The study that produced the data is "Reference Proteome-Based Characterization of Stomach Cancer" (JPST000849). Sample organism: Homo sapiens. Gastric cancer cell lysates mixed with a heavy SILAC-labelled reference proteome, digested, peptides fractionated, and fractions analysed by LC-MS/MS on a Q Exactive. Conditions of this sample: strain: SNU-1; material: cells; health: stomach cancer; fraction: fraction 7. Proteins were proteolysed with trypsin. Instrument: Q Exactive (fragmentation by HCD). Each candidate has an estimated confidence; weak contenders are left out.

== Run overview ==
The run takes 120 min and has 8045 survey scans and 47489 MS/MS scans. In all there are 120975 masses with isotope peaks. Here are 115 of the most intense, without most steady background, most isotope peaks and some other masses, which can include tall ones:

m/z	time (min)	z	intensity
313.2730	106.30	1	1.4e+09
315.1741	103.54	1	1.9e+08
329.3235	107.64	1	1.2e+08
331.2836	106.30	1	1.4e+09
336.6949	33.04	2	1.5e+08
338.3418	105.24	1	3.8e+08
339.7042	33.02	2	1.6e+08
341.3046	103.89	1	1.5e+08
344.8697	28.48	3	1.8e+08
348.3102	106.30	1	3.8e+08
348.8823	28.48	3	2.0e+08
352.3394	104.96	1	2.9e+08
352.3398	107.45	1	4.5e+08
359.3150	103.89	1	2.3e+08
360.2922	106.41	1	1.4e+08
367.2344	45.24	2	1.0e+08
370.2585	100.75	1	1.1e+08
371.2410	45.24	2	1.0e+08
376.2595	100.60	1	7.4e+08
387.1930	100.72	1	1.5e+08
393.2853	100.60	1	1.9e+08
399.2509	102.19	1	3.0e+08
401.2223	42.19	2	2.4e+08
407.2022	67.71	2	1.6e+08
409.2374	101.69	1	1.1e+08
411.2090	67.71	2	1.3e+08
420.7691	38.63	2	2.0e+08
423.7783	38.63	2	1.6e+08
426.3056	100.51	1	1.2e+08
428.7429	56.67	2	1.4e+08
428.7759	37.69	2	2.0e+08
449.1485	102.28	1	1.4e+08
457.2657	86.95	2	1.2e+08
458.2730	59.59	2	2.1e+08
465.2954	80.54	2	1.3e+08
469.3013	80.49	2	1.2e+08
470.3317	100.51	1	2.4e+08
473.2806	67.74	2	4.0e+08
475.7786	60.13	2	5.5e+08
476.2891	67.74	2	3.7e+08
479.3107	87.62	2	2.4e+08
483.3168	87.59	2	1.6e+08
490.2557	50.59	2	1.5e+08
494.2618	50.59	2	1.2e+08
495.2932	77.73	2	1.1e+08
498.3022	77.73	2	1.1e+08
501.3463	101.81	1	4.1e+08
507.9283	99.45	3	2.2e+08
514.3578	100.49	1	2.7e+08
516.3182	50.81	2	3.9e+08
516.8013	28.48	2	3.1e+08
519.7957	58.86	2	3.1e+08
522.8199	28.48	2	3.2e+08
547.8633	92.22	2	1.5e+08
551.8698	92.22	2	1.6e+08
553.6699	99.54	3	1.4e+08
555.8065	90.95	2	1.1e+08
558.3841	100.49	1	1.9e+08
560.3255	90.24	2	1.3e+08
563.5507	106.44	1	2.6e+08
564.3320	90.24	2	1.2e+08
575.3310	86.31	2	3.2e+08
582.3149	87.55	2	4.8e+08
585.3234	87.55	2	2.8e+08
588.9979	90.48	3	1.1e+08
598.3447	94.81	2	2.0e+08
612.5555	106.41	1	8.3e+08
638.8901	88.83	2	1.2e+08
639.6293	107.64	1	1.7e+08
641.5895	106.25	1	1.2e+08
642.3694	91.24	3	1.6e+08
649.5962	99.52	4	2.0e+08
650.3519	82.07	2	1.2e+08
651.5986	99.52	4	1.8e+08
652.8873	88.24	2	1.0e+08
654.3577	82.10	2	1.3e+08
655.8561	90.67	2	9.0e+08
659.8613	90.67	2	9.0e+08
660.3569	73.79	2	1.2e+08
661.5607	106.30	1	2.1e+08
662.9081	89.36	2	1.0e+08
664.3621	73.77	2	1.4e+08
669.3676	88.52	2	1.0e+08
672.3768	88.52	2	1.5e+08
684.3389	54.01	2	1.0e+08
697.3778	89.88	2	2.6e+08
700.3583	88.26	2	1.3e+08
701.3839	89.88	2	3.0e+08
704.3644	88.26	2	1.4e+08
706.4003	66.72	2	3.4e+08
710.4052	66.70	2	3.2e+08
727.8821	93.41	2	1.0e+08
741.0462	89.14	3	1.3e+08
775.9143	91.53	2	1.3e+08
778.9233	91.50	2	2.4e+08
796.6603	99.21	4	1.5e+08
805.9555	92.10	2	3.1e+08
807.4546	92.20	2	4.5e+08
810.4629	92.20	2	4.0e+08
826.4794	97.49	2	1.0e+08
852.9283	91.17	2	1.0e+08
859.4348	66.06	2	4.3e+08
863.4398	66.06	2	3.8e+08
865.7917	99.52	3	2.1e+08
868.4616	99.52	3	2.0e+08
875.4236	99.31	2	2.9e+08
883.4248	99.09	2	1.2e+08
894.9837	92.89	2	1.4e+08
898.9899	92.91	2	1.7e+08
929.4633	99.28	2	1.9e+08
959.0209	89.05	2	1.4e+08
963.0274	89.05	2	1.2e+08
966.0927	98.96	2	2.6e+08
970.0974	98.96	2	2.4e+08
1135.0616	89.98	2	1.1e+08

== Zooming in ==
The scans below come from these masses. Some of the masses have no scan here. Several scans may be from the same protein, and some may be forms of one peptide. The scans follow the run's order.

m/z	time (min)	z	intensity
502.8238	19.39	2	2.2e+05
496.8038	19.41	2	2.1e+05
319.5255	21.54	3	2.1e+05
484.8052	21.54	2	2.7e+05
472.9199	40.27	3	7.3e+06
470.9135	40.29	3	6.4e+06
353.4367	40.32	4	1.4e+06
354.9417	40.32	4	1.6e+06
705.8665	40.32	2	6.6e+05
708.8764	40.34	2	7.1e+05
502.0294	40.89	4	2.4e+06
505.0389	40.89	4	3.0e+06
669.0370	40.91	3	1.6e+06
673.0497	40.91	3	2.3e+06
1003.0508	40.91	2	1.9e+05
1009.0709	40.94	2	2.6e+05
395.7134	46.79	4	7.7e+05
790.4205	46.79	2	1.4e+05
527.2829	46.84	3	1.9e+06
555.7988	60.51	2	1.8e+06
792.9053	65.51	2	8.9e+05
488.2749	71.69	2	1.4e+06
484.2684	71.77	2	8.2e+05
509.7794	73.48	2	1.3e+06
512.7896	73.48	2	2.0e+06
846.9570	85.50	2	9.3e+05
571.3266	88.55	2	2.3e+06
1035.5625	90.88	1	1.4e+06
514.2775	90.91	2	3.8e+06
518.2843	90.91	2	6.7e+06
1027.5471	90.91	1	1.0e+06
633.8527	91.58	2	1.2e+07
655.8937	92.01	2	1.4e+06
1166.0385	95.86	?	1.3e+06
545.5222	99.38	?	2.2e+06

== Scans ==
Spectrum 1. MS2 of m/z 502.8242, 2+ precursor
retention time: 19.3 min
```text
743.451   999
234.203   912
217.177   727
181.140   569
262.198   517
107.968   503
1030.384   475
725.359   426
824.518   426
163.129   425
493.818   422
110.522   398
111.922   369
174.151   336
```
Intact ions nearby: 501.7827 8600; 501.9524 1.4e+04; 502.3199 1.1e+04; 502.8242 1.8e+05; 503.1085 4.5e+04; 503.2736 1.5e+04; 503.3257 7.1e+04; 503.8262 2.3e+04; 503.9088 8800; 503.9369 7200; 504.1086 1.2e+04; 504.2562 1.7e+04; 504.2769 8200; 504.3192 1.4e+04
Candidate: R[Label:13C(6)]VPPPALSR[Label:13C(6)]
How sure: very low, 35%
Other candidates: none in contention
Peaks accounted for:
* 743.451 = y7
* 234.203 = a2
* 181.140 = y1
* 262.198 = b2
* 824.518 = b8
* 163.129 = y1-H2O
* 493.818 = p-H2O++

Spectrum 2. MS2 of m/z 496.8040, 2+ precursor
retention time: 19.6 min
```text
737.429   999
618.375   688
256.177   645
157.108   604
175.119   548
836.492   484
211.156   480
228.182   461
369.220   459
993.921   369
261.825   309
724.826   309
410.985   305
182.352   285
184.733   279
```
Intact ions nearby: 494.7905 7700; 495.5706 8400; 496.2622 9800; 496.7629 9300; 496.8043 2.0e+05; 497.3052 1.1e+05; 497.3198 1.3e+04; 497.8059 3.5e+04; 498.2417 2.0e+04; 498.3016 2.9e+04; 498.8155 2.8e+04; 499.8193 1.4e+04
Candidate: RVPPPALSR
How sure: high, 98%
Other candidates: none in contention
Peaks accounted for:
* 737.429 = y7
* 618.375 = b6
* 256.177 = b2
* 157.108 = y1-H2O
* 175.119 = y1
* 836.492 = y8
* 228.182 = a2
* 369.220 = y7++

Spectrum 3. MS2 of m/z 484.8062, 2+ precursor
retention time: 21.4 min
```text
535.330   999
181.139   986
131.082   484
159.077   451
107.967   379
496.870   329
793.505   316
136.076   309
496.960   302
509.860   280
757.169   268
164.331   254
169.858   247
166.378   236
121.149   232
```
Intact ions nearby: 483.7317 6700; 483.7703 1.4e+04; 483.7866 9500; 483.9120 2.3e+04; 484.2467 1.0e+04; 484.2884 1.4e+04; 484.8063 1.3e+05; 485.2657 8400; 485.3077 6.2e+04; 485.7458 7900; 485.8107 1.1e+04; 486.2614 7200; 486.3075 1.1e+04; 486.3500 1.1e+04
Candidate: SALR[Label:13C(6)]PSGLR[Label:13C(6)]
How sure: medium, 70%
Other candidates: none in contention
Peaks accounted for:
* 535.330 = y5
* 181.139 = y1
* 131.082 = a2
* 159.077 = b2
* 793.505 = y7-NH3

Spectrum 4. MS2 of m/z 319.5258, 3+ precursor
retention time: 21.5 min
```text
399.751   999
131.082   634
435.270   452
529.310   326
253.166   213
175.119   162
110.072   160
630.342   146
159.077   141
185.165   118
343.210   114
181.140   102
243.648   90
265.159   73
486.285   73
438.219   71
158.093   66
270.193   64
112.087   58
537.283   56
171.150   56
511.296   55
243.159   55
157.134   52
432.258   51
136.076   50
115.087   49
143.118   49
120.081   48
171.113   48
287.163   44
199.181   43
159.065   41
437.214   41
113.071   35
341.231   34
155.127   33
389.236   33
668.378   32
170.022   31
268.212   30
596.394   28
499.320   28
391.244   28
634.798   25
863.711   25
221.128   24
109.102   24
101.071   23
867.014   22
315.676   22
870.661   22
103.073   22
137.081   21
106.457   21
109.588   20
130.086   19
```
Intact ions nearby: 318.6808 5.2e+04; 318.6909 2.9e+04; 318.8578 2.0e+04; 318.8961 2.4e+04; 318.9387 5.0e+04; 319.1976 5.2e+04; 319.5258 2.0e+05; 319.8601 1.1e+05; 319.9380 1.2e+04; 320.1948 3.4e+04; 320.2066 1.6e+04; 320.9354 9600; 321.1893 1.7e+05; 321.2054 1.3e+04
Candidate: SALRPSGLR
How sure: high, 99%
Other candidates: none in contention
Peaks accounted for:
* 399.751 = y7++
* 131.082 = a2
* 435.270 = y8++
* 529.310 = y5
* 175.119 = y1
* 159.077 = b2
* 343.210 = y6++
* 265.159 = y5++
* 158.093 = y1-NH3
* 270.193 = y2-H2O
* 112.087 = imm(R-NH3)
* 511.296 = y5-H2O
* 432.258 = y4
* 143.118 = internal-GL-CO
* 171.113 = internal-GL
* 341.231 = internal-ALR

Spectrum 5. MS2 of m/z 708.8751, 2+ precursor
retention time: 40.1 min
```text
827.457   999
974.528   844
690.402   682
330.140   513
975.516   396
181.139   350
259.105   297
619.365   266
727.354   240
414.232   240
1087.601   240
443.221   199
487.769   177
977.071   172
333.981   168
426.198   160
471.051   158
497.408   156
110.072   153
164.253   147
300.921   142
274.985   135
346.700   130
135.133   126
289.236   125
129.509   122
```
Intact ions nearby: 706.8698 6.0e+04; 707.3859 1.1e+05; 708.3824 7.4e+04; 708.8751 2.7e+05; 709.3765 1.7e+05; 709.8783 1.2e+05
Candidate: SGNALFHASTLHR[Label:13C(6)]
How sure: high, 99%
Other candidates: none in contention
Peaks accounted for:
* 827.457 = y7
* 974.528 = y8
* 690.402 = y6
* 330.140 = b4
* 181.139 = y1
* 259.105 = b3
* 619.365 = y5
* 727.354 = b7
* 414.232 = y7++
* 1087.601 = y9
* 443.221 = b5
* 487.769 = y8++
* 426.198 = b5-NH3
* 110.072 = imm(H)

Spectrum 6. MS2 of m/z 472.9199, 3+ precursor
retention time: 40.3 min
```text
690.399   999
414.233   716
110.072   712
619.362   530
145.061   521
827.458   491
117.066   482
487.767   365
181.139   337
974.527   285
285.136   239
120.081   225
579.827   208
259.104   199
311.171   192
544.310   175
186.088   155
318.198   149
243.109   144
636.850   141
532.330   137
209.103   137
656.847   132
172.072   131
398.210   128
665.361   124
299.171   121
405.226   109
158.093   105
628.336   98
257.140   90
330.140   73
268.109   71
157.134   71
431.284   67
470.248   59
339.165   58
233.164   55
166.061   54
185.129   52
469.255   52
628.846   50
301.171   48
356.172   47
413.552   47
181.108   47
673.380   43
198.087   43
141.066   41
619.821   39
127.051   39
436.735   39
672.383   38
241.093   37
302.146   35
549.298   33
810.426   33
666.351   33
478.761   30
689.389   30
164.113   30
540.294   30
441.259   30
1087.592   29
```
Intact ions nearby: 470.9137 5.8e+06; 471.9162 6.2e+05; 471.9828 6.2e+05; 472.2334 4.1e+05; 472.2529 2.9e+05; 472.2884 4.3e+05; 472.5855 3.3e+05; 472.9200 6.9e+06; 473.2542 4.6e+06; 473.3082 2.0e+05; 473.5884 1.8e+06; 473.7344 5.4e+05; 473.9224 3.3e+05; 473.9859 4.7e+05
The same neutral mass as scan 5, at another charge and at about the same time. Shared peaks include that scan's b4, y1, y5, y6, y7, y7++, y8 and y8++.
Candidate: SGNALFHASTLHR[Label:13C(6)]
How sure: high, 99%
Other candidates: none in contention
Peaks accounted for:
* 690.399 = y6
* 414.233 = y7++
* 110.072 = imm(H)
* 619.362 = y5
* 145.061 = b2
* 827.458 = y7
* 117.066 = a2
* 487.767 = y8++
* 181.139 = y1
* 974.527 = y8
* 285.136 = internal-FH
* 120.081 = imm(F)
* 579.827 = y10++
* 259.104 = b3
* 544.310 = y9++
* 186.088 = internal-NA
* 318.198 = y2
* 243.109 = internal-GNA
* 636.850 = y11++
* 532.330 = y4
* 209.103 = internal-HA
* 656.847 = y12-NH3++
* 172.072 = internal-GN
* 665.361 = y12++
* 299.171 = internal-NAL
* 405.226 = y7-H2O++
* 158.093 = internal-NA-CO
* 628.336 = y11-NH3++
* 257.140 = internal-FH-CO
* 330.140 = b4
* 157.134 = internal-AL-CO
* 431.284 = y3
* 185.129 = internal-AL
* 469.255 = internal-ALFH
* 301.171 = y2-NH3
* 356.172 = internal-FHA
* 181.108 = internal-HA-CO
* 127.051 = b2-H2O
* 672.383 = y6-H2O
* 241.093 = b3-H2O
* 302.146 = a4
* 810.426 = y7-NH3
* 478.761 = y8-H2O++
* 164.113 = y1-NH3

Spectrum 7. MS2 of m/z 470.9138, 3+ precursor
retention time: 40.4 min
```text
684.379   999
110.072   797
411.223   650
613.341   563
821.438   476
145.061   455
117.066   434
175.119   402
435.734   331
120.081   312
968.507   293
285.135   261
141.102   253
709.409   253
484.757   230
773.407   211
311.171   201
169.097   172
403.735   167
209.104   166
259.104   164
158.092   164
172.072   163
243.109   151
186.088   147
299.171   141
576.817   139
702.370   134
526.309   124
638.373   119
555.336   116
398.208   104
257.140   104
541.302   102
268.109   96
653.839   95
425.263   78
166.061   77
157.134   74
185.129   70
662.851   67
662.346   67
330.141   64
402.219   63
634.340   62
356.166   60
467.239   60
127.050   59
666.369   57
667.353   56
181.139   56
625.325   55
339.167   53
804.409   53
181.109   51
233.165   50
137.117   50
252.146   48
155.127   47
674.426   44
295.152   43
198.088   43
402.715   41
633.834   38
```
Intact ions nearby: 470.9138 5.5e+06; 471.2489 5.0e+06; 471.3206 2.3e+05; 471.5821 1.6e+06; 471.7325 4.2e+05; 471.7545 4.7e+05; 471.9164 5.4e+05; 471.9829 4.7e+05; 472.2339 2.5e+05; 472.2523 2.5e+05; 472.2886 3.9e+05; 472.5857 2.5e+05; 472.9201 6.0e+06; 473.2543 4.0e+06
Relative to scan 5, the neutral mass is about 6.02 Da lighter. Recurring here: scan 5's b3 and b4. Moved by the same mass, divided by the ion's charge: scan 5's y1 to 175.119, y5 to 613.341, y6 to 684.379, y7 to 821.438, y7++ to 411.223.
Candidate: SGNALFHASTLHR
How sure: high, 99%
Other candidates: none in contention
Peaks accounted for:
* 684.379 = y6
* 110.072 = imm(H)
* 411.223 = y7++
* 613.341 = y5
* 821.438 = y7
* 145.061 = b2
* 117.066 = a2
* 175.119 = y1
* 120.081 = imm(F)
* 968.507 = y8
* 285.135 = internal-FH
* 484.757 = y8++
* 209.104 = internal-HA
* 259.104 = b3
* 158.092 = y1-NH3
* 172.072 = internal-GN
* 243.109 = internal-GNA
* 186.088 = internal-NA
* 299.171 = internal-NAL
* 576.817 = y10++
* 526.309 = y4
* 257.140 = internal-FH-CO
* 541.302 = y9++
* 653.839 = y12-NH3++
* 425.263 = y3
* 157.134 = internal-AL-CO
* 185.129 = internal-AL
* 662.851 = y12++ M+1
* 662.346 = y12++
* 330.141 = b4
* 402.219 = y7-H2O++
* 127.050 = b2-H2O
* 666.369 = y6-H2O
* 667.353 = y6-NH3
* 625.325 = y11-NH3++
* 804.409 = y7-NH3
* 181.109 = internal-HA-CO
* 295.152 = y2-NH3
* 633.834 = y11++

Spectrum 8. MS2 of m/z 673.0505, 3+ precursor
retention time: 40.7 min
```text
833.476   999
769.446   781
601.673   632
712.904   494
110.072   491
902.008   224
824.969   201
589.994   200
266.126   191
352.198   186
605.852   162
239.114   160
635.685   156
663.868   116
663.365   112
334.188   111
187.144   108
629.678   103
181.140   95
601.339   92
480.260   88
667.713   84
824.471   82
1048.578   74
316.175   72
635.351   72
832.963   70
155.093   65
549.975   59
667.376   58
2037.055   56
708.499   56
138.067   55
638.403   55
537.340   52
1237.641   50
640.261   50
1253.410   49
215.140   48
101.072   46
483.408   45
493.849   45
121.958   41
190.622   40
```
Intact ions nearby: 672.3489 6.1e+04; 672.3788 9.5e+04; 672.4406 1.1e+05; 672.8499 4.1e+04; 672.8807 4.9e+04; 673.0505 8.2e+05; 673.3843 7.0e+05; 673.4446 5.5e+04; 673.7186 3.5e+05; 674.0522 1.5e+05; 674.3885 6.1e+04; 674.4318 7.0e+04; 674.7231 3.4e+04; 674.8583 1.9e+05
Candidate: ITHQIVDR[Label:13C(6)]PGQQTSVIGR[Label:13C(6)]
How sure: high, 99%
Other candidates: none in contention
Peaks accounted for:
* 833.476 = y15++
* 769.446 = y14++
* 601.673 = y16+++
* 712.904 = y13++
* 110.072 = imm(H)
* 902.008 = y16++
* 824.969 = y15-NH3++
* 266.126 = internal-HQ
* 352.198 = b3
* 605.852 = y11++
* 239.114 = internal-TH
* 635.685 = y17+++ M+1
* 663.868 = y12++ M+1
* 663.365 = y12++
* 334.188 = b3-H2O
* 187.144 = a2
* 181.140 = y1
* 480.260 = b4
* 667.713 = p-NH3+++ M+1
* 824.471 = y15-H2O++
* 1048.578 = y10
* 635.351 = y17+++
* 667.376 = p-NH3+++
* 638.403 = y6
* 537.340 = y5
* 215.140 = b2
* 101.072 = imm(Q)

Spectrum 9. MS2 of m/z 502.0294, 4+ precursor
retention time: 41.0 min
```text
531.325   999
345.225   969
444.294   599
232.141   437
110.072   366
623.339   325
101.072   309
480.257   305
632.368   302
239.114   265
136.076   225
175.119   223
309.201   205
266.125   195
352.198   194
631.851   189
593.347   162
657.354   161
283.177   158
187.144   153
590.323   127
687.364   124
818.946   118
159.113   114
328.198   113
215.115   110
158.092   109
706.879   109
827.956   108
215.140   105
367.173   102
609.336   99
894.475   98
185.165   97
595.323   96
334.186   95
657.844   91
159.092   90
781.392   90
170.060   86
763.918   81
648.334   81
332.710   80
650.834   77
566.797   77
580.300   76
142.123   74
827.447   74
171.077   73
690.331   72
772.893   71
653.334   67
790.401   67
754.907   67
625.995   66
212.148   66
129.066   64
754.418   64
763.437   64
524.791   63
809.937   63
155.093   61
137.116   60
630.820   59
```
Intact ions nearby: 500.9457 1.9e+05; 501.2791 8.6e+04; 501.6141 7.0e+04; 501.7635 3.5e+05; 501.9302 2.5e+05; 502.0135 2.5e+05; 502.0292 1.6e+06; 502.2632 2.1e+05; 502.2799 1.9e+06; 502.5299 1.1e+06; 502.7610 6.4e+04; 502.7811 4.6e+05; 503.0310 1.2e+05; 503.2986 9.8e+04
Against scan 8, the neutral mass is about 12.04 Da lighter. The peaks in common include scan 8's b2, b3 and b4. Moved by the same mass, divided by the ion's charge: scan 8's y12++ to 657.354, y13++ to 706.879, y15++ to 827.447.
Candidate: ITHQIVDRPGQQTSVIGR
How sure: high, 99%
Other candidates: none in contention
Peaks accounted for:
* 531.325 = y5
* 345.225 = y3
* 444.294 = y4
* 232.141 = y2
* 110.072 = imm(H)
* 623.339 = b11++
* 101.072 = imm(Q)
* 480.257 = b4
* 632.368 = y6
* 239.114 = internal-TH
* 175.119 = y1
* 266.125 = internal-HQ
* 352.198 = b3
* 593.347 = b5
* 657.354 = y12++
* 187.144 = a2
* 687.364 = b12++
* 818.946 = y15-NH3++
* 328.198 = y3-NH3
* 215.115 = y2-NH3
* 158.092 = y1-NH3
* 706.879 = y13++
* 827.956 = y15++ M+1
* 215.140 = b2
* 367.173 = internal-THQ
* 334.186 = b3-H2O
* 827.447 = y15++
* 772.893 = b14-NH3++
* 754.907 = y14-NH3++
* 754.418 = y14-H2O++

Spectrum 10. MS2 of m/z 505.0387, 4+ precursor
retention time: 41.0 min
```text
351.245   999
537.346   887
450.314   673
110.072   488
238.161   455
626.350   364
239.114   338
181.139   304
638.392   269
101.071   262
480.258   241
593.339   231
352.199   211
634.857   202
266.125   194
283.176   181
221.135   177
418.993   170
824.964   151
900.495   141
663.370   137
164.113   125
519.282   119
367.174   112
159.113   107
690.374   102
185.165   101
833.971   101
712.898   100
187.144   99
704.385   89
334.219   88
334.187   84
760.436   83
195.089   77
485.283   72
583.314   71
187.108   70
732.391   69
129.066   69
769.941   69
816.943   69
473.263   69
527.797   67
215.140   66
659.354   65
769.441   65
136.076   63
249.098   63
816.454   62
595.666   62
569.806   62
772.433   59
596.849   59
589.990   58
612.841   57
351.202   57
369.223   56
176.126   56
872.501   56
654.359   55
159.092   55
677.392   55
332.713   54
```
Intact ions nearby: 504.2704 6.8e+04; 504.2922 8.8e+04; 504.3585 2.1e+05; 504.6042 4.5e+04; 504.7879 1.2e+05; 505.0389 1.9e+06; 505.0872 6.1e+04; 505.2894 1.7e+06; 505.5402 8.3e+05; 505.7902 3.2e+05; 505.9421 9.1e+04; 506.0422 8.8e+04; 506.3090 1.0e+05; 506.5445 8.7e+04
Same neutral mass as scan 8, in a different charge state and at about the same time. Shared peaks include that scan's b2, b3, b4, y1, y5, y6, y12++ and y14++.
Candidate: ITHQIVDR[Label:13C(6)]PGQQTSVIGR[Label:13C(6)]
How sure: high, 99%
Other candidates: none in contention
Peaks accounted for:
* 351.245 = y3
* 537.346 = y5
* 450.314 = y4
* 110.072 = imm(H)
* 238.161 = y2
* 626.350 = b11++
* 239.114 = internal-TH
* 181.139 = y1
* 638.392 = y6
* 101.071 = imm(Q)
* 480.258 = b4
* 593.339 = b5
* 352.199 = b3
* 266.125 = internal-HQ
* 221.135 = y2-NH3
* 824.964 = y15-NH3++
* 663.370 = y12++
* 164.113 = y1-NH3
* 367.174 = internal-THQ
* 159.113 = internal-SV-CO
* 690.374 = b12++
* 187.144 = a2
* 704.385 = y13-NH3++
* 334.219 = y3-NH3
* 334.187 = b3-H2O
* 760.436 = y14-H2O++
* 485.283 = b8++
* 187.108 = internal-SV
* 732.391 = b13-NH3++
* 769.941 = y14++ M+1
* 215.140 = b2
* 769.441 = y14++
* 596.849 = y11-H2O++
* 176.126 = y3++
* 654.359 = y12-H2O++

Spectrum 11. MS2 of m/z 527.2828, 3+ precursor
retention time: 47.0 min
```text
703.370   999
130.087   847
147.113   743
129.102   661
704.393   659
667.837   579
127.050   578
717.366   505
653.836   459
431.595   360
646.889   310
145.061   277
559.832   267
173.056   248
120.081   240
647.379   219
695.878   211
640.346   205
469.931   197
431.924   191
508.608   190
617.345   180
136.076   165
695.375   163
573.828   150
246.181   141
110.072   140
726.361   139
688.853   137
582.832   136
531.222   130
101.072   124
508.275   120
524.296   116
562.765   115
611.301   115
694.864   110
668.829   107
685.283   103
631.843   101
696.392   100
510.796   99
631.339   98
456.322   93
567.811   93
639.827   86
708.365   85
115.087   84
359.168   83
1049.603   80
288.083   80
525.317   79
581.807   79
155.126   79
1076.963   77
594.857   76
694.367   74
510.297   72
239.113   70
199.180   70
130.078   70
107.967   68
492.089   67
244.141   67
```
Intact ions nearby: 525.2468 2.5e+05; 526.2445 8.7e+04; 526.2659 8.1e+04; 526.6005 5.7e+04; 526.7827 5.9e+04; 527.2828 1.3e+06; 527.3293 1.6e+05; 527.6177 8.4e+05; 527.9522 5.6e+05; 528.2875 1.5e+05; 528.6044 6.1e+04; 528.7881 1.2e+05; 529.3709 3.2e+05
Candidate: GDDSRPGPWRPLVK
How sure: high, 99%
Other candidates: none in contention
Peaks accounted for:
* 130.087 = y1-NH3
* 147.113 = y1
* 129.102 = y1-H2O
* 704.393 = y12++
* 667.837 = b12++
* 717.366 = b13++
* 646.889 = y11++
* 145.061 = a2
* 173.056 = b2
* 695.878 = y12-NH3++
* 469.931 = y12+++
* 508.608 = y13+++ M+1
* 246.181 = y2
* 531.222 = b5
* 508.275 = y13+++
* 562.765 = b10++
* 611.301 = b11++
* 685.283 = b7
* 456.322 = y4
* 708.365 = b13-H2O++
* 359.168 = internal-DSR
* 288.083 = b3
* 525.317 = y9++
* 594.857 = y10-NH3++
* 244.141 = internal-SR

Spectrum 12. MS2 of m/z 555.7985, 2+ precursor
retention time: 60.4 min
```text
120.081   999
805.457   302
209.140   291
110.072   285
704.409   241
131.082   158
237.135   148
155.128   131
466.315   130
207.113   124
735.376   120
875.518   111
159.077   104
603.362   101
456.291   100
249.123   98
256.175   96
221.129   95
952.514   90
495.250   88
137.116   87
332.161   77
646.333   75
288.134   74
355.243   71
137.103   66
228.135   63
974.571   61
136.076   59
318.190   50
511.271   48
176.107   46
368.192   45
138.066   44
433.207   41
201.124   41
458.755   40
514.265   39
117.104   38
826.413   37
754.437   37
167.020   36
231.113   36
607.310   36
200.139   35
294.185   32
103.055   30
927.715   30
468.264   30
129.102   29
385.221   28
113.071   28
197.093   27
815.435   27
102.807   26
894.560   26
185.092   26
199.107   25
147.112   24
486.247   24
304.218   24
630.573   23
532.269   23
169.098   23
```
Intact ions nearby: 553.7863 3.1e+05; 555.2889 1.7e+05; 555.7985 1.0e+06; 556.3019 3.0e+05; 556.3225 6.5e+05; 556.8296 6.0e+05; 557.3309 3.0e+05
Candidate: ASFTTFTVTK[Label:13C(6)15N(2)]
How sure: high, 99%
Other candidates: none in contention
Peaks accounted for:
* 120.081 = imm(F)
* 805.457 = y7
* 704.409 = y6
* 131.082 = a2
* 155.128 = y1
* 159.077 = b2
* 603.362 = y5
* 456.291 = y4
* 249.123 = internal-FT
* 256.175 = y2
* 221.129 = internal-FT-CO
* 137.116 = y1-H2O
* 288.134 = b3-H2O
* 355.243 = y3
* 201.124 = internal-TV
* 231.113 = internal-FT-H2O

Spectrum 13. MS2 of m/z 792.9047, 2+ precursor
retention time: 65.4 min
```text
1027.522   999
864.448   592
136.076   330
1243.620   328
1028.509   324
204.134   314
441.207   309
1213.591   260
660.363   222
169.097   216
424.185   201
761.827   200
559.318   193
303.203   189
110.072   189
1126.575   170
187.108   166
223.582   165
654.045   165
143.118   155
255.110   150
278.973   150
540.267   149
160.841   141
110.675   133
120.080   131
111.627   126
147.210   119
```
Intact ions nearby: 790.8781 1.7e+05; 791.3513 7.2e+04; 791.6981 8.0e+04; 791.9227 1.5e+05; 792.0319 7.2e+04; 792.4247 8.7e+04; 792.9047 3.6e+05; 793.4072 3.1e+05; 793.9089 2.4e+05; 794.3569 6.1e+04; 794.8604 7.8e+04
Candidate: VSANSVYGFTGAQVGK
How sure: high, 99%
Other candidates: none in contention
Peaks accounted for:
* 1027.522 = y10
* 864.448 = y9
* 136.076 = imm(Y)
* 204.134 = y2
* 441.207 = b5-H2O
* 660.363 = y7
* 169.097 = b2-H2O
* 559.318 = y6
* 303.203 = y3
* 1126.575 = y11
* 187.108 = b2
* 120.080 = imm(F)

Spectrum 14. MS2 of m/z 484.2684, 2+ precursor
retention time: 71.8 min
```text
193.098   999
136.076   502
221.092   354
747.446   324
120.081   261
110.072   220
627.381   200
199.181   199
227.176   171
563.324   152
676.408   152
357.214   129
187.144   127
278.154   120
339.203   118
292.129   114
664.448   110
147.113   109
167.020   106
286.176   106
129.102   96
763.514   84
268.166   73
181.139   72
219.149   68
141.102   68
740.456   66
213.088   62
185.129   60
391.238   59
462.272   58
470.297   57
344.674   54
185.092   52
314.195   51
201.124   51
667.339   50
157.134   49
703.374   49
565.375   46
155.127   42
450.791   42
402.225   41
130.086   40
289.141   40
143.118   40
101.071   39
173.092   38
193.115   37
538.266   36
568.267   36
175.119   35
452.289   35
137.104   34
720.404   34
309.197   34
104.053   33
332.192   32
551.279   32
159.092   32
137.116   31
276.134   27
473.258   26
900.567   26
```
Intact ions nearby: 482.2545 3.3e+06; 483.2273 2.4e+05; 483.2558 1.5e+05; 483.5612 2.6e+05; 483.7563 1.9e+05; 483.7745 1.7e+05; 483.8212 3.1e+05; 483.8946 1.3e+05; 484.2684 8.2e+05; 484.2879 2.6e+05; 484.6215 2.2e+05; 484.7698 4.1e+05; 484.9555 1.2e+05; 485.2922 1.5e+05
Candidate: GYALTAIMK
How sure: fairly high, 90%
Other candidates: GYALTALMK (very low, 10%)
The I/L forms fit the peaks equally well.
Peaks accounted for under the best match:
* 193.098 = a2
* 136.076 = imm(Y)
* 221.092 = b2
* 747.446 = y7
* 563.324 = y5
* 676.408 = y6
* 357.214 = internal-ALTA
* 278.154 = y2
* 292.129 = b3
* 147.113 = y1
* 286.176 = internal-ALT
* 129.102 = y1-H2O
* 268.166 = internal-ALT-H2O
* 185.129 = internal-AL
* 391.238 = y3
* 462.272 = y4
* 157.134 = internal-AL-CO
* 130.086 = y1-NH3
* 173.092 = internal-TA
* 104.053 = imm(M)

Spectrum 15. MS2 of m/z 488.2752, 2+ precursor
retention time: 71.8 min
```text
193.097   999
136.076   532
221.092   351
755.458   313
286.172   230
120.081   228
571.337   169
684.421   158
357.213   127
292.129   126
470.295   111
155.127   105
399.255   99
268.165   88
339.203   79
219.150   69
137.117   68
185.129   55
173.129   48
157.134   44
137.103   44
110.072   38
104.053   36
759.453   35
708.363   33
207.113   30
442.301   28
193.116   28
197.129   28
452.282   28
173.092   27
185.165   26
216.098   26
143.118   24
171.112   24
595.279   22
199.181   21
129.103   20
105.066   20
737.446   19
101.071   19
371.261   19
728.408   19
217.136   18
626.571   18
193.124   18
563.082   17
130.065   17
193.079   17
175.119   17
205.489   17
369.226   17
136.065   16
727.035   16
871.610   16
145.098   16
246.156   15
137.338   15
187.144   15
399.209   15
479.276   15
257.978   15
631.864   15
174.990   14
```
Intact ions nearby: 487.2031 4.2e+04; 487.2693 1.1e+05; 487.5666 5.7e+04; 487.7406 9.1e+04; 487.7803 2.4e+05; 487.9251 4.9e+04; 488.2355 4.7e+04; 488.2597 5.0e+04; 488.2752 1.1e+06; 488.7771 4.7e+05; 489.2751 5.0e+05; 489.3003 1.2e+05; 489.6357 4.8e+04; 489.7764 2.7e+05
Candidate: GYALTALMK[Label:13C(6)15N(2)]
How sure: fairly high, 90%
Other candidates: GYALTAIMK[Label:13C(6)15N(2)] (very low, 5%)
The I/L forms fit the peaks equally well.
Peaks accounted for under the best match:
* 193.097 = a2
* 136.076 = imm(Y)
* 221.092 = b2
* 755.458 = y7
* 571.337 = y5
* 684.421 = y6
* 357.213 = internal-ALTA
* 292.129 = b3
* 155.127 = y1
* 399.255 = y3
* 137.117 = y1-H2O
* 185.129 = internal-AL
* 157.134 = internal-AL-CO
* 104.053 = imm(M)
* 452.282 = y4-H2O
* 173.092 = internal-TA
* 737.446 = y7-H2O
* 369.226 = y7-H2O++
* 145.098 = internal-TA-CO

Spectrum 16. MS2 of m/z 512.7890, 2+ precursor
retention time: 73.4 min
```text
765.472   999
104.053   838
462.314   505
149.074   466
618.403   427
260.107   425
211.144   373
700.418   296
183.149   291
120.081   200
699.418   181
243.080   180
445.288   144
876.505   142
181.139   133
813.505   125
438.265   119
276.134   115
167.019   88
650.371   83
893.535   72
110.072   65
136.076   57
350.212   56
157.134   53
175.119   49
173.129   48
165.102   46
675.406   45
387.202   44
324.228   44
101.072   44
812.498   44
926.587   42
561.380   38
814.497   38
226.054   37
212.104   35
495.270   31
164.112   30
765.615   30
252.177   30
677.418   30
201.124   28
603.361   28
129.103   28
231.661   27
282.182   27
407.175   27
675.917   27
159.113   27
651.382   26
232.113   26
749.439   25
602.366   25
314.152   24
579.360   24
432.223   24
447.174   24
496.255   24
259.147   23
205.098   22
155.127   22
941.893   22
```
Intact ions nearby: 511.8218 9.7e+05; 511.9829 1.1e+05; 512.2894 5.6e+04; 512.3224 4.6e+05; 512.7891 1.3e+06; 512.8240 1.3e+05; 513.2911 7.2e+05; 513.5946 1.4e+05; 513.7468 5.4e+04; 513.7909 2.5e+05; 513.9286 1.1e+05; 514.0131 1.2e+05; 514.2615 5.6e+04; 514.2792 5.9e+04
Candidate: MQFGVPLAR[Label:13C(6)]
How sure: high, 99%
Other candidates: none in contention
Peaks accounted for:
* 765.472 = y7
* 104.053 = imm(M)
* 462.314 = y4
* 618.403 = y6
* 260.107 = b2
* 211.144 = internal-PL
* 183.149 = internal-PL-CO
* 120.081 = imm(F)
* 243.080 = b2-NH3
* 445.288 = y4-NH3
* 876.505 = y8-NH3
* 181.139 = y1
* 276.134 = internal-QF
* 893.535 = y8
* 101.072 = imm(Q)
* 561.380 = y5
* 164.112 = y1-NH3
* 252.177 = y2
* 231.661 = y4++
* 282.182 = internal-PLA
* 407.175 = b3
* 232.113 = a2
* 432.223 = internal-QFGV
* 447.174 = b4-NH3
* 205.098 = internal-FG

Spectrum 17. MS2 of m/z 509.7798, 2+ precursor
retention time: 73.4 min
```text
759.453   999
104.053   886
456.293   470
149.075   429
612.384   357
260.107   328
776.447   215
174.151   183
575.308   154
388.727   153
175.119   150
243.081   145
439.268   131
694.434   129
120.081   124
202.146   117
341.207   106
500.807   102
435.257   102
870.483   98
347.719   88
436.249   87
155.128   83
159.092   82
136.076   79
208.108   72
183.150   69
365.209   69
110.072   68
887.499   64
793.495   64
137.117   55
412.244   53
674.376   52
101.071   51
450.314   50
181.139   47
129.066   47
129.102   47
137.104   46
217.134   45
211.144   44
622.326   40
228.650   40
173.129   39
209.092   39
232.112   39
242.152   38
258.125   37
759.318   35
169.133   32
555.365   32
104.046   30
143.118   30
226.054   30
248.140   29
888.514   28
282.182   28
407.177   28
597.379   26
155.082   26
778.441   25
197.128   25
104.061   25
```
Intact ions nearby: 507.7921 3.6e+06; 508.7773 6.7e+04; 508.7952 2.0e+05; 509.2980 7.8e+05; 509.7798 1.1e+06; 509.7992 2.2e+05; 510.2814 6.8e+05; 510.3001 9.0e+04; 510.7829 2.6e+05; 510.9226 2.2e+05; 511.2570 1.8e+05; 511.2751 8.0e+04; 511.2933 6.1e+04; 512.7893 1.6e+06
Against scan 16, the neutral mass is about 6.02 Da lighter. Recurring here: that scan's b2 and b3. Shifted by that mass, divided by the ion's charge: scan 16's y1 to 175.119, y4 to 456.293, y4++ to 228.650, y5 to 555.365, y6 to 612.384.
Candidate: MQFGVPLAR
How sure: high, 99%
Other candidates: none in contention
Peaks accounted for:
* 759.453 = y7
* 104.053 = imm(M)
* 456.293 = y4
* 612.384 = y6
* 260.107 = b2
* 175.119 = y1
* 243.081 = b2-NH3
* 439.268 = y4-NH3
* 120.081 = imm(F)
* 870.483 = y8-NH3
* 183.150 = internal-PL-CO
* 101.071 = imm(Q)
* 211.144 = internal-PL
* 228.650 = y4++
* 232.112 = a2
* 169.133 = internal-VP-CO
* 555.365 = y5
* 282.182 = internal-PLA
* 407.177 = b3
* 197.128 = internal-VP

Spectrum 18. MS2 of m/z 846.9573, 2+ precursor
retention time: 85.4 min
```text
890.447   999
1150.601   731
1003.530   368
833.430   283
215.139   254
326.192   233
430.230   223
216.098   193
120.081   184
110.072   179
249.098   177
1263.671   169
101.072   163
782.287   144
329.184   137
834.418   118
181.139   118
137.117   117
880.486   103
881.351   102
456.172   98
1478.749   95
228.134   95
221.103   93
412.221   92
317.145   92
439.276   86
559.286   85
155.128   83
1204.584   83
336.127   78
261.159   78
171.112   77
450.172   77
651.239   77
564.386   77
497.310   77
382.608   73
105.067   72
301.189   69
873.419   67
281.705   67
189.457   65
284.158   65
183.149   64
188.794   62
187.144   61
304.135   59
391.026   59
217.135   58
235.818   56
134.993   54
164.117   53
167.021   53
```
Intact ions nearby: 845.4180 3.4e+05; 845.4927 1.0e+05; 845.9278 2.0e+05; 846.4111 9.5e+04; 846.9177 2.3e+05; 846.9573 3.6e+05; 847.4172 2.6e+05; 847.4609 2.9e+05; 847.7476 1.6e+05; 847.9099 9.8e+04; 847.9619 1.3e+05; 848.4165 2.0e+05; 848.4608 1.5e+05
Candidate: ITSQIFIGPTYYQR[Label:13C(6)]
How sure: high, 99%
Other candidates: none in contention
Peaks accounted for:
* 890.447 = y7
* 1150.601 = y9
* 1003.530 = y8
* 833.430 = y6
* 215.139 = b2
* 430.230 = b4
* 216.098 = internal-SQ
* 120.081 = imm(F)
* 101.072 = imm(Q)
* 329.184 = internal-SQI
* 181.139 = y1
* 412.221 = b4-H2O
* 317.145 = internal-TSQ
* 261.159 = internal-IF
* 171.112 = internal-IG
* 873.419 = y7-NH3
* 284.158 = b3-H2O
* 187.144 = a2

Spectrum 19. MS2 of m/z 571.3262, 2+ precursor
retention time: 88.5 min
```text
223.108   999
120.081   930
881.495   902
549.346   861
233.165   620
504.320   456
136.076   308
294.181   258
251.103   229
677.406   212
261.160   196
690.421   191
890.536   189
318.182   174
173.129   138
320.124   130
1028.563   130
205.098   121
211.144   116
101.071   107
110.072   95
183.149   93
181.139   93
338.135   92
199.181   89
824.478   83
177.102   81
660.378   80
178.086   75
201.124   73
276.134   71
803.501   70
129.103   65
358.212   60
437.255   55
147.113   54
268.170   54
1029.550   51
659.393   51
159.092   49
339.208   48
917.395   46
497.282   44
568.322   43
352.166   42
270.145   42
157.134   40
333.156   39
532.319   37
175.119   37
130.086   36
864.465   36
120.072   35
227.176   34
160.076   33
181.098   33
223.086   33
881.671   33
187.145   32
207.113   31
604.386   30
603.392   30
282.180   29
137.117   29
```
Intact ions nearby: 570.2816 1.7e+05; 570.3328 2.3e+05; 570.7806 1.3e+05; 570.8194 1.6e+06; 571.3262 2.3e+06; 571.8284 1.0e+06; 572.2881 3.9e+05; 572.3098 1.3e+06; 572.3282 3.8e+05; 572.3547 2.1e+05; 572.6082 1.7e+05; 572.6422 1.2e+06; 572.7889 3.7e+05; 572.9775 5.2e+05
Candidate: LFGFQPLASR[Label:13C(6)]
How sure: high, 99%
Other candidates: none in contention
Peaks accounted for:
* 120.081 = imm(F)
* 881.495 = y8
* 549.346 = y5
* 233.165 = a2
* 677.406 = y6
* 261.160 = b2
* 318.182 = b3
* 1028.563 = y9
* 205.098 = internal-FG
* 211.144 = internal-PL
* 101.071 = imm(Q)
* 183.149 = internal-PL-CO
* 181.139 = y1
* 824.478 = y7
* 177.102 = internal-FG-CO
* 660.378 = y6-NH3
* 276.134 = internal-FQ
* 268.170 = y2
* 659.393 = y6-H2O
* 339.208 = y3
* 352.166 = internal-FGF
* 333.156 = internal-GFQ
* 532.319 = y5-NH3
* 864.465 = y8-NH3
* 282.180 = internal-PLA

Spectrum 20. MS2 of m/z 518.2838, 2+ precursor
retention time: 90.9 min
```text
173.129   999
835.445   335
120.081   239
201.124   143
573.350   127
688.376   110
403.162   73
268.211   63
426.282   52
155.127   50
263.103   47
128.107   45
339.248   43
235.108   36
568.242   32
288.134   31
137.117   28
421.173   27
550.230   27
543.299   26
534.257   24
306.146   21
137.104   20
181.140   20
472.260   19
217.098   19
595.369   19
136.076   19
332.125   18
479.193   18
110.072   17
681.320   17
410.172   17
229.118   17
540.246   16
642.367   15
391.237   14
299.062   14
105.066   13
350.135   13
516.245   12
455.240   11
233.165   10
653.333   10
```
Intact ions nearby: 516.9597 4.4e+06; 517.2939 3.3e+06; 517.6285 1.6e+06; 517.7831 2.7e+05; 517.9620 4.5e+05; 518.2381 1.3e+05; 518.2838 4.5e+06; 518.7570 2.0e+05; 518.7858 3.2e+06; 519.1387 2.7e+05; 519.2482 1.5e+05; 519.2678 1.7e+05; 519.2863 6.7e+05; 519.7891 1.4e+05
Candidate: SIFDFSALK[Label:13C(6)15N(2)]
How sure: high, 99%
Other candidates: none in contention
Peaks accounted for:
* 173.129 = a2
* 835.445 = y7
* 120.081 = imm(F)
* 201.124 = b2
* 573.350 = y5
* 688.376 = y6
* 268.211 = y2
* 426.282 = y4
* 155.127 = y1
* 263.103 = internal-FD
* 339.248 = y3
* 235.108 = internal-FS
* 288.134 = internal-FSA-H2O
* 137.117 = y1-H2O
* 421.173 = internal-DFSA
* 306.146 = internal-FSA
* 217.098 = internal-FS-H2O
* 332.125 = internal-DFS-H2O
* 410.172 = internal-FDF
* 350.135 = internal-DFS

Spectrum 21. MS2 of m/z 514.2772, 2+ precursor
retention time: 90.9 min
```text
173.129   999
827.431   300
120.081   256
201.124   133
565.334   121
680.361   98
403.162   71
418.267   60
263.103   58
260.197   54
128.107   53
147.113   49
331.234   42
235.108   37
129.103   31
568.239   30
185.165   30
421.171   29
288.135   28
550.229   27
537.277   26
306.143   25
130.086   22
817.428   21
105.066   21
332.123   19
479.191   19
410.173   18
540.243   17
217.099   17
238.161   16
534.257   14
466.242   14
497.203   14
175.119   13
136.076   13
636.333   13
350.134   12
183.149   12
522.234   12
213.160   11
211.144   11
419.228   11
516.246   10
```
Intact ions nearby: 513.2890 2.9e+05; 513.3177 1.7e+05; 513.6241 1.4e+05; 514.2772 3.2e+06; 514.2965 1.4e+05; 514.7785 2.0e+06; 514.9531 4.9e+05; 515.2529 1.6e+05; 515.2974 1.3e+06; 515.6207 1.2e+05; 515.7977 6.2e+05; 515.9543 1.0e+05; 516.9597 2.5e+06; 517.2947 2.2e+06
Against scan 20, the neutral mass is about 8.01 Da lighter. Recurring here: that scan's b2. Moved by the same mass: that scan's y1 to 147.113, y2 to 260.197, y3 to 331.234, y4 to 418.267, y5 to 565.334.
Candidate: SIFDFSALK
How sure: high, 99%
Other candidates: none in contention
Peaks accounted for:
* 173.129 = a2
* 827.431 = y7
* 120.081 = imm(F)
* 201.124 = b2
* 565.334 = y5
* 680.361 = y6
* 418.267 = y4
* 263.103 = internal-FD
* 260.197 = y2
* 147.113 = y1
* 331.234 = y3
* 235.108 = internal-FS
* 129.103 = y1-H2O
* 421.171 = internal-DFSA
* 288.135 = internal-FSA-H2O
* 306.143 = internal-FSA
* 130.086 = y1-NH3
* 332.123 = internal-DFS-H2O
* 410.173 = internal-FDF
* 217.099 = internal-FS-H2O
* 497.203 = internal-FDFS
* 350.134 = internal-DFS
* 419.228 = internal-FSAL

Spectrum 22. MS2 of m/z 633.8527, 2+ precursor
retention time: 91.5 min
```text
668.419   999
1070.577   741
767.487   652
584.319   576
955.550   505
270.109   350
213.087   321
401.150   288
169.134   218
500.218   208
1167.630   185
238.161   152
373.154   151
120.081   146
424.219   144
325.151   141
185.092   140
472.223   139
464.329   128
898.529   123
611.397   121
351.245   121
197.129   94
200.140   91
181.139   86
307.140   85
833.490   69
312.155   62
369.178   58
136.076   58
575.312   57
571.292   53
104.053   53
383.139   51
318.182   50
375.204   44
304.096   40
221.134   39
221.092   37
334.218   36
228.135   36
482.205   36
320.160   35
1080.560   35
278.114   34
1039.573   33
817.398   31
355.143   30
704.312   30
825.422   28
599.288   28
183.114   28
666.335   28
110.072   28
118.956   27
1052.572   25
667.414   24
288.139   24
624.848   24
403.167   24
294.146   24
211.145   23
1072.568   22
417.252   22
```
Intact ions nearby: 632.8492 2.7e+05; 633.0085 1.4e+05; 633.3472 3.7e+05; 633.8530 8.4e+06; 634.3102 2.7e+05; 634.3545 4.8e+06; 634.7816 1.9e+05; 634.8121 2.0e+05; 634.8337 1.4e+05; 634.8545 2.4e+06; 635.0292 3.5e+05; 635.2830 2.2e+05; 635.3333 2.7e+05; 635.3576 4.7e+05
Candidate: VPDGMVGFIIGR[Label:13C(6)]
How sure: high, 99%
Other candidates: none in contention
Peaks accounted for:
* 668.419 = y6
* 1070.577 = y10
* 767.487 = y7
* 584.319 = y11++
* 955.550 = y9
* 270.109 = internal-PDG
* 213.087 = internal-PD
* 401.150 = internal-PDGM
* 169.134 = a2
* 500.218 = b5
* 1167.630 = y11
* 238.161 = y2
* 120.081 = imm(F)
* 185.092 = internal-PD-CO
* 472.223 = a5
* 464.329 = y4
* 898.529 = y8
* 611.397 = y5
* 351.245 = y3
* 197.129 = b2
* 181.139 = y1
* 312.155 = b3
* 369.178 = b4
* 575.312 = y11-H2O++
* 571.292 = a6
* 104.053 = imm(M)
* 318.182 = internal-GFI
* 304.096 = internal-DGM
* 221.134 = y2-NH3
* 334.218 = y3-NH3
* 482.205 = b5-H2O
* 599.288 = b6
* 1052.572 = y10-H2O
* 288.139 = internal-GMV
* 624.848 = p-H2O++
* 403.167 = internal-DGMV
* 294.146 = b3-H2O
* 417.252 = internal-VGFI

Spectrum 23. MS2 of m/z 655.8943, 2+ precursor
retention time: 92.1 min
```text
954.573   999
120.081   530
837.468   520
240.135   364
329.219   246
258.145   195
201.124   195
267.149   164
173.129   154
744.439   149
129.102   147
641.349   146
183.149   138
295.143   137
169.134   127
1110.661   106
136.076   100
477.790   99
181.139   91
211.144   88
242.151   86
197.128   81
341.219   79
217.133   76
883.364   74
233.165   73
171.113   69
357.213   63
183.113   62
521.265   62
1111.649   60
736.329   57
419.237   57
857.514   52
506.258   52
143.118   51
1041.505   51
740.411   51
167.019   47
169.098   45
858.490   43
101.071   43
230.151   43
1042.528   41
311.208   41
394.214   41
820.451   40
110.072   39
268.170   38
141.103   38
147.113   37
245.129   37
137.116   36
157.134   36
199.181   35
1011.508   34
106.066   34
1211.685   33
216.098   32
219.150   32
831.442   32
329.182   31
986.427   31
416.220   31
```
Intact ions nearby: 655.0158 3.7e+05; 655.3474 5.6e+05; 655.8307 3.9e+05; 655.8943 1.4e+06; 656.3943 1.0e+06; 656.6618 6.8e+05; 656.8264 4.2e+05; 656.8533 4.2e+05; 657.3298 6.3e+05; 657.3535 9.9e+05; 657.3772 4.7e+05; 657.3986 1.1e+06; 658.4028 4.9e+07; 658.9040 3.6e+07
Candidate: VTGVPLSYLLSR[Label:13C(6)]
How sure: high, 99%
Other candidates: none in contention
Peaks accounted for:
* 954.573 = y8
* 240.135 = b3-H2O
* 329.219 = a4
* 258.145 = b3
* 201.124 = b2
* 173.129 = a2
* 744.439 = y6
* 183.149 = internal-PL-CO
* 169.134 = internal-VP-CO
* 1110.661 = y10
* 136.076 = imm(Y)
* 477.790 = y8++
* 181.139 = y1
* 211.144 = internal-PL
* 197.128 = internal-VP
* 357.213 = b4
* 183.113 = b2-H2O
* 857.514 = y7
* 230.151 = a3
* 268.170 = y2

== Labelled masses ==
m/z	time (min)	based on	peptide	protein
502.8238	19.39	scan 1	R[Label:13C(6)]VPPPALSR[Label:13C(6)] (only a guess)	EIF3A, if the peptide is right
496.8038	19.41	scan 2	RVPPPALSR	EIF3A
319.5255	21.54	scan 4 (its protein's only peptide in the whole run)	SALRPSGLR	SHMT1 (rests on one peptide)
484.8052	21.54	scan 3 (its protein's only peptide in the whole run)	SALR[Label:13C(6)]PSGLR[Label:13C(6)] (uncertain)	SHMT1, if the peptide is right (rests on one peptide)
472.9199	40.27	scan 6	SGNALFHASTLHR[Label:13C(6)]	EIF3A
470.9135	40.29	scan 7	SGNALFHASTLHR	EIF3A
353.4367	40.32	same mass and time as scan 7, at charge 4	SGNALFHASTLHR	EIF3A
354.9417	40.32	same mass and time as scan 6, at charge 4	SGNALFHASTLHR[Label:13C(6)]	EIF3A
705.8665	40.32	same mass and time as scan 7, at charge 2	SGNALFHASTLHR	EIF3A
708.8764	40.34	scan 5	SGNALFHASTLHR[Label:13C(6)]	EIF3A
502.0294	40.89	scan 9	ITHQIVDRPGQQTSVIGR	PES1
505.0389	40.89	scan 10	ITHQIVDR[Label:13C(6)]PGQQTSVIGR[Label:13C(6)]	PES1
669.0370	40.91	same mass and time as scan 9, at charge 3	ITHQIVDRPGQQTSVIGR	PES1
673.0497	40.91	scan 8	ITHQIVDR[Label:13C(6)]PGQQTSVIGR[Label:13C(6)]	PES1
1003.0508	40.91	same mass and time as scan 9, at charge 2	ITHQIVDRPGQQTSVIGR	PES1
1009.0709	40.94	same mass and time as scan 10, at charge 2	ITHQIVDR[Label:13C(6)]PGQQTSVIGR[Label:13C(6)]	PES1
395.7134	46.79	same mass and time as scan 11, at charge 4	GDDSRPGPWRPLVK	EIF3A
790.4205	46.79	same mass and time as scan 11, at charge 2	GDDSRPGPWRPLVK	EIF3A
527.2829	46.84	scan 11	GDDSRPGPWRPLVK	EIF3A
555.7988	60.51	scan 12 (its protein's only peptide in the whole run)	ASFTTFTVTK[Label:13C(6)15N(2)]	CAV1 (rests on one peptide)
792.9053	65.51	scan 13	VSANSVYGFTGAQVGK	POLD1
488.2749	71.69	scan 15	GYALTALMK[Label:13C(6)15N(2)]	AP1G1 (or a close relative)
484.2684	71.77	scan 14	GYALTAIMK	AP1G1 (or a close relative)
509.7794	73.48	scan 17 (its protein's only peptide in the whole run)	MQFGVPLAR	GCDH (rests on one peptide)
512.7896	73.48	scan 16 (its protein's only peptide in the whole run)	MQFGVPLAR[Label:13C(6)]	GCDH (rests on one peptide)
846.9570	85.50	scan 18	ITSQIFIGPTYYQR[Label:13C(6)]	POLR2B
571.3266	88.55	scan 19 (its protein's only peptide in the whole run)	LFGFQPLASR[Label:13C(6)]	HPDL (rests on one peptide)
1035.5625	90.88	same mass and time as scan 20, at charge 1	SIFDFSALK[Label:13C(6)15N(2)]	PGM1
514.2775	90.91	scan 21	SIFDFSALK	PGM1
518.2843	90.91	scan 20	SIFDFSALK[Label:13C(6)15N(2)]	PGM1
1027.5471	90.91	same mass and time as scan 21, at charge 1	SIFDFSALK	PGM1
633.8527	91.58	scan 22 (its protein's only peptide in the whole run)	VPDGMVGFIIGR[Label:13C(6)]	FUBP1 (rests on one peptide)
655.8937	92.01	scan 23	VTGVPLSYLLSR[Label:13C(6)]	POLD1
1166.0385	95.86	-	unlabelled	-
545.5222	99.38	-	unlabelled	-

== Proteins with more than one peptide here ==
- Scans 2, 5, 6, 7 and 11: 3 peptides of Eukaryotic translation initiation factor 3 subunit A (EIF3A, Q14152). These scans cover residues 286-298, 1161-1174 and 1329-1337 of its 1382 residues. Scan 1 may belong here too.
- Scans 13 and 23: 2 peptides of DNA polymerase delta catalytic subunit (POLD1, P28340). These scans cover residues 538-549 and 695-710 of its 1107 residues.
- Scans 14 and 15: 2 peptides of AP-1 complex subunit gamma-1 (AP1G1, O43747). These scans cover residues 524-532 of its 822 residues. Each could also come from a close relative.